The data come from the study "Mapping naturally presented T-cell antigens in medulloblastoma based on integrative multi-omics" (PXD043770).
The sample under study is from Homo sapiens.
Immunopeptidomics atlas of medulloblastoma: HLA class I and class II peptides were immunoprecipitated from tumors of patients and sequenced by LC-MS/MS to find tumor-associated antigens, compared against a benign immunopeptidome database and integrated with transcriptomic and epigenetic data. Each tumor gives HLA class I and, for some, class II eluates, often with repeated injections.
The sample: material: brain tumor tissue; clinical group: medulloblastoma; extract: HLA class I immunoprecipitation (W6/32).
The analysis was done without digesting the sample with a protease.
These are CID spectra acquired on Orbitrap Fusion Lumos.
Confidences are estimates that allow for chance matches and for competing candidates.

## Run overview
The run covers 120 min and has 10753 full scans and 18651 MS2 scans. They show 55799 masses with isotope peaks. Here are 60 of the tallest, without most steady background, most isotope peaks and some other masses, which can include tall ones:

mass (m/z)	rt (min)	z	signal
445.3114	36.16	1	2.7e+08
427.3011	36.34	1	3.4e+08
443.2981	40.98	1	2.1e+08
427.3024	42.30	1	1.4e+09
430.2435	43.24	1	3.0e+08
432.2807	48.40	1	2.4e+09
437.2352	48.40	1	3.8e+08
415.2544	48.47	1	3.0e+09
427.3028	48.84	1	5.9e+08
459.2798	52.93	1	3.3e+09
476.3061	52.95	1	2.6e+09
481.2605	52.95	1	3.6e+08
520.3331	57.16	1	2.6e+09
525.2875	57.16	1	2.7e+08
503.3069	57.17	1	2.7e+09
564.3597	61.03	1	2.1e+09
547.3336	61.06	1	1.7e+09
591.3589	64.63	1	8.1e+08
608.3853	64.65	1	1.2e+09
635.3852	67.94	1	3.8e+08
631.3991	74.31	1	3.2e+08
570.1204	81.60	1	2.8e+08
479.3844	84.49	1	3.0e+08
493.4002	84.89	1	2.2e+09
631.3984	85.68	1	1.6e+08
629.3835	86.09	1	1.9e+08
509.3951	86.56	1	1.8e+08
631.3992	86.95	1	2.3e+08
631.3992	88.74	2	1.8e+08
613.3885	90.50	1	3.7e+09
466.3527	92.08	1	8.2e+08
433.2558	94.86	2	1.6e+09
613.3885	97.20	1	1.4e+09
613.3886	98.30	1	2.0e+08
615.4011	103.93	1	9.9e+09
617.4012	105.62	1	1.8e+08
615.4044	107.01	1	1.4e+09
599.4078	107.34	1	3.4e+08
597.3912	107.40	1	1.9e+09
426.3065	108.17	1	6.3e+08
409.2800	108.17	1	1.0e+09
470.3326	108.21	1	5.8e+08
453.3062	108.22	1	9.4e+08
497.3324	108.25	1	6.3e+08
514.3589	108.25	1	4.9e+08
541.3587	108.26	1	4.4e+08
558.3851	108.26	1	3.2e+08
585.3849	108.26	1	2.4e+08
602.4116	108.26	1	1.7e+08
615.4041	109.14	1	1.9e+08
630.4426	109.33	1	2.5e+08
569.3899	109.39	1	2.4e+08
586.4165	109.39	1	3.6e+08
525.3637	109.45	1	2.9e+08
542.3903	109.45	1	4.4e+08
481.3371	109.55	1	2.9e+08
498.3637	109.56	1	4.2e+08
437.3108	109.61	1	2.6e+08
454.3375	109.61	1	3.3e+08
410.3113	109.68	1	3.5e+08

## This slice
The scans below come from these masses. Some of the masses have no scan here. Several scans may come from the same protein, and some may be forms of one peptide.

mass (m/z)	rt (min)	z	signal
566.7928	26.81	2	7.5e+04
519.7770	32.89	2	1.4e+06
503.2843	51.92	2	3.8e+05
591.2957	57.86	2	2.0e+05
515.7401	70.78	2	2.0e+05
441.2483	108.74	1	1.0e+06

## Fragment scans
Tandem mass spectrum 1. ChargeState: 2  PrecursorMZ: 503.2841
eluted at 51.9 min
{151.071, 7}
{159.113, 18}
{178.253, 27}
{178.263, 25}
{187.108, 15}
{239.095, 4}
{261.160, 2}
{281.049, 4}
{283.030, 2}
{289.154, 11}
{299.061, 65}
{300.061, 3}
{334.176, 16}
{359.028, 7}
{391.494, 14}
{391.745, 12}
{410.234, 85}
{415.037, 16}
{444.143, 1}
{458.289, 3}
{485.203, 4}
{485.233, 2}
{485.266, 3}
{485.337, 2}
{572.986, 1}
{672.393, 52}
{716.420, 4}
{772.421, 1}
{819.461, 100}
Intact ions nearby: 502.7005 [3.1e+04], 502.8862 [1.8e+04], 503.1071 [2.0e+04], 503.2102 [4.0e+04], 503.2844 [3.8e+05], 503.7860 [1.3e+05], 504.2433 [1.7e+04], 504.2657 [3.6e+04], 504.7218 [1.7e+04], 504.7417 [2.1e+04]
Fragment assignments: 672.393 y6, 819.461 y7, 410.234 y7++, 187.108 b2, 334.176 b3, 772.421 b7, 159.113 a2
First choice: SVFPEVISK
How sure: 0.90
Next best: none found

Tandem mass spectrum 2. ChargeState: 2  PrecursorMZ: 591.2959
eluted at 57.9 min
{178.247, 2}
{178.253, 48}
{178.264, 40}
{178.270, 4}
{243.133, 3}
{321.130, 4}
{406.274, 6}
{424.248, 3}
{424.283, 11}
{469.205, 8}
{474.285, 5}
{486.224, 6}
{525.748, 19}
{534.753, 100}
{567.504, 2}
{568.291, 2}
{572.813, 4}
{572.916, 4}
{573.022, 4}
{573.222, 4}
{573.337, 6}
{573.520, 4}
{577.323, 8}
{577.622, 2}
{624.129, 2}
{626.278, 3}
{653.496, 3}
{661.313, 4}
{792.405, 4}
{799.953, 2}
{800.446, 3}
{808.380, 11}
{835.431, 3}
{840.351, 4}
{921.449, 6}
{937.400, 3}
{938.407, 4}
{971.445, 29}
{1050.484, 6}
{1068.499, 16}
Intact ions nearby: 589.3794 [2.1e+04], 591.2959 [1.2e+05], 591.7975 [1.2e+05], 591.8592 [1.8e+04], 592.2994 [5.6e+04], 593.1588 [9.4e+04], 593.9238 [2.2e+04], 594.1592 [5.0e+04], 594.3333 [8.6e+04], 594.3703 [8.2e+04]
Fragment assignments: 661.313 y5, 808.380 y6, 971.445 y7, 486.224 y7++, 1068.499 y8, 534.753 y8++, 792.405 b6, 921.449 b7, 1050.484 b8, 525.748 b8++, 243.133 y2-H2O
First choice: IPYFRDEEL
How sure: 0.99
Next best: none found

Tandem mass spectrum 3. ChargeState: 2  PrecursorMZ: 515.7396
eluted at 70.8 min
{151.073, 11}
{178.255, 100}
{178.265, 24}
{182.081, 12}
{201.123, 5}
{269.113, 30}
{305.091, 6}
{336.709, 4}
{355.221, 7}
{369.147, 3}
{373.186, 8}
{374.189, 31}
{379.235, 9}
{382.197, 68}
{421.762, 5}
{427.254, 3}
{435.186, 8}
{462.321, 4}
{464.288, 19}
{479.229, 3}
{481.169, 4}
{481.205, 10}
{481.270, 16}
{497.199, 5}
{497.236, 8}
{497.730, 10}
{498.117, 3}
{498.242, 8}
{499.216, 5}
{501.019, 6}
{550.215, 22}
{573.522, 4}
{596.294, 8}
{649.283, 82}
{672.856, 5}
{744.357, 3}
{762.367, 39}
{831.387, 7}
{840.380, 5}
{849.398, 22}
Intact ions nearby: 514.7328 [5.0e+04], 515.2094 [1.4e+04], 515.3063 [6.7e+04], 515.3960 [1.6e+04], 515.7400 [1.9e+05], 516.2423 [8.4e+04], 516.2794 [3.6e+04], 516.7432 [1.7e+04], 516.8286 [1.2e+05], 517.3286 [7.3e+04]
Fragment assignments: 182.081 y1, 269.113 y2, 382.197 y3, 481.270 y4, 596.294 y5, 435.186 b4, 550.215 b5, 649.283 b6, 762.367 b7, 849.398 b8, 840.380 y7-H2O, 744.357 b7-H2O, 831.387 b8-H2O, 201.123 int LS
First choice: ATDFDVLSY
How sure: 0.95
Next best: none found

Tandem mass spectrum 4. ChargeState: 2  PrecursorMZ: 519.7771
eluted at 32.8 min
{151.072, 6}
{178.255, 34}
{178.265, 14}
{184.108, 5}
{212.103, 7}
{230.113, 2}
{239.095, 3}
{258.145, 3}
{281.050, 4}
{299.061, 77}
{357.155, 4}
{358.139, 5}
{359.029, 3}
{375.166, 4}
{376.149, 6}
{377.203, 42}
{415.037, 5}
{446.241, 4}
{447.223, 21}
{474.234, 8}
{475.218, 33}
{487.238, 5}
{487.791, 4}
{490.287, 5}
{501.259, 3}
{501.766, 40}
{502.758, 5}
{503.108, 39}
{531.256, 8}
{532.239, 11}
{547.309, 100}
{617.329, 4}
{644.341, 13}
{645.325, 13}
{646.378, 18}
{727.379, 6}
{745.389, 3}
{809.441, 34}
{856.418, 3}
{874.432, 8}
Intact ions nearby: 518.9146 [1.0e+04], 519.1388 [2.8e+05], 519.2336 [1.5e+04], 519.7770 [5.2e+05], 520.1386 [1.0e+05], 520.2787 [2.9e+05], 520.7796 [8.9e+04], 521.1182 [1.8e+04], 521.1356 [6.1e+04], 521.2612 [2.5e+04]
Fragment assignments: 377.203 y3, 490.287 y4, 547.309 y5, 646.378 y6, 809.441 y7, 230.113 b2, 258.145 y2-H2O, 212.103 b2-H2O, 375.166 b3-H2O, 376.149 b3-NH3, 474.234 b4-H2O, 475.218 b4-NH3, 531.256 b5-H2O, 532.239 b5-NH3, 644.341 b6-H2O, 645.325 b6-NH3, 745.389 b7-H2O, 874.432 b8-H2O
First choice: QTYVGITEK
How sure: 0.99
Next best: none found

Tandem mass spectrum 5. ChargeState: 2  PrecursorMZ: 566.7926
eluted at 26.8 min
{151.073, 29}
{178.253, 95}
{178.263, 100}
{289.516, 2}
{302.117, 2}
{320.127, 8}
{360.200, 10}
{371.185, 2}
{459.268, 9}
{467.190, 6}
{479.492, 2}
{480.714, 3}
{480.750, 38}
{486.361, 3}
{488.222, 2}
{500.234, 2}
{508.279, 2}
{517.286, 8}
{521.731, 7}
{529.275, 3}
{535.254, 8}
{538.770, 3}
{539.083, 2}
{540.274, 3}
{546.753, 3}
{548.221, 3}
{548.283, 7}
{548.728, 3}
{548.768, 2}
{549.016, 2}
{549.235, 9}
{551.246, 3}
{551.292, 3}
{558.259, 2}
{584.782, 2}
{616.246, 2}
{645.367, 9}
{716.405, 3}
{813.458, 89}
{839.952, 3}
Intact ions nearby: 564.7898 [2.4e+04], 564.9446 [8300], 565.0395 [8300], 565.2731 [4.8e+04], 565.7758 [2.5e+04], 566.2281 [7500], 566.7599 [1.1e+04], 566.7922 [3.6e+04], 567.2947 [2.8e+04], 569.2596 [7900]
Fragment assignments: 360.200 y3, 459.268 y4, 645.367 y6, 716.405 y7, 813.458 y8, 480.750 y9++, 320.127 b3, 488.222 b5, 302.117 b3-H2O
First choice: ATM(ox)PASVVGQR
How sure: 0.99
Next best: none found

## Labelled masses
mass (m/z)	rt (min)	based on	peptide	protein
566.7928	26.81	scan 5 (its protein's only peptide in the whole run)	ATM(ox)PASVVGQR	PHF21A (rests on one peptide)
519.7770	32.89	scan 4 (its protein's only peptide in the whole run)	QTYVGITEK	SNRNP200 (rests on one peptide)
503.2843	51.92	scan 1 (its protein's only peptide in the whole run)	SVFPEVISK	FREM3 (rests on one peptide)
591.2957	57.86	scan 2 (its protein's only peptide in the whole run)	IPYFRDEEL	SERPINA3 (rests on one peptide)
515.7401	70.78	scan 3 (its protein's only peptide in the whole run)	ATDFDVLSY	SACM1L (rests on one peptide)
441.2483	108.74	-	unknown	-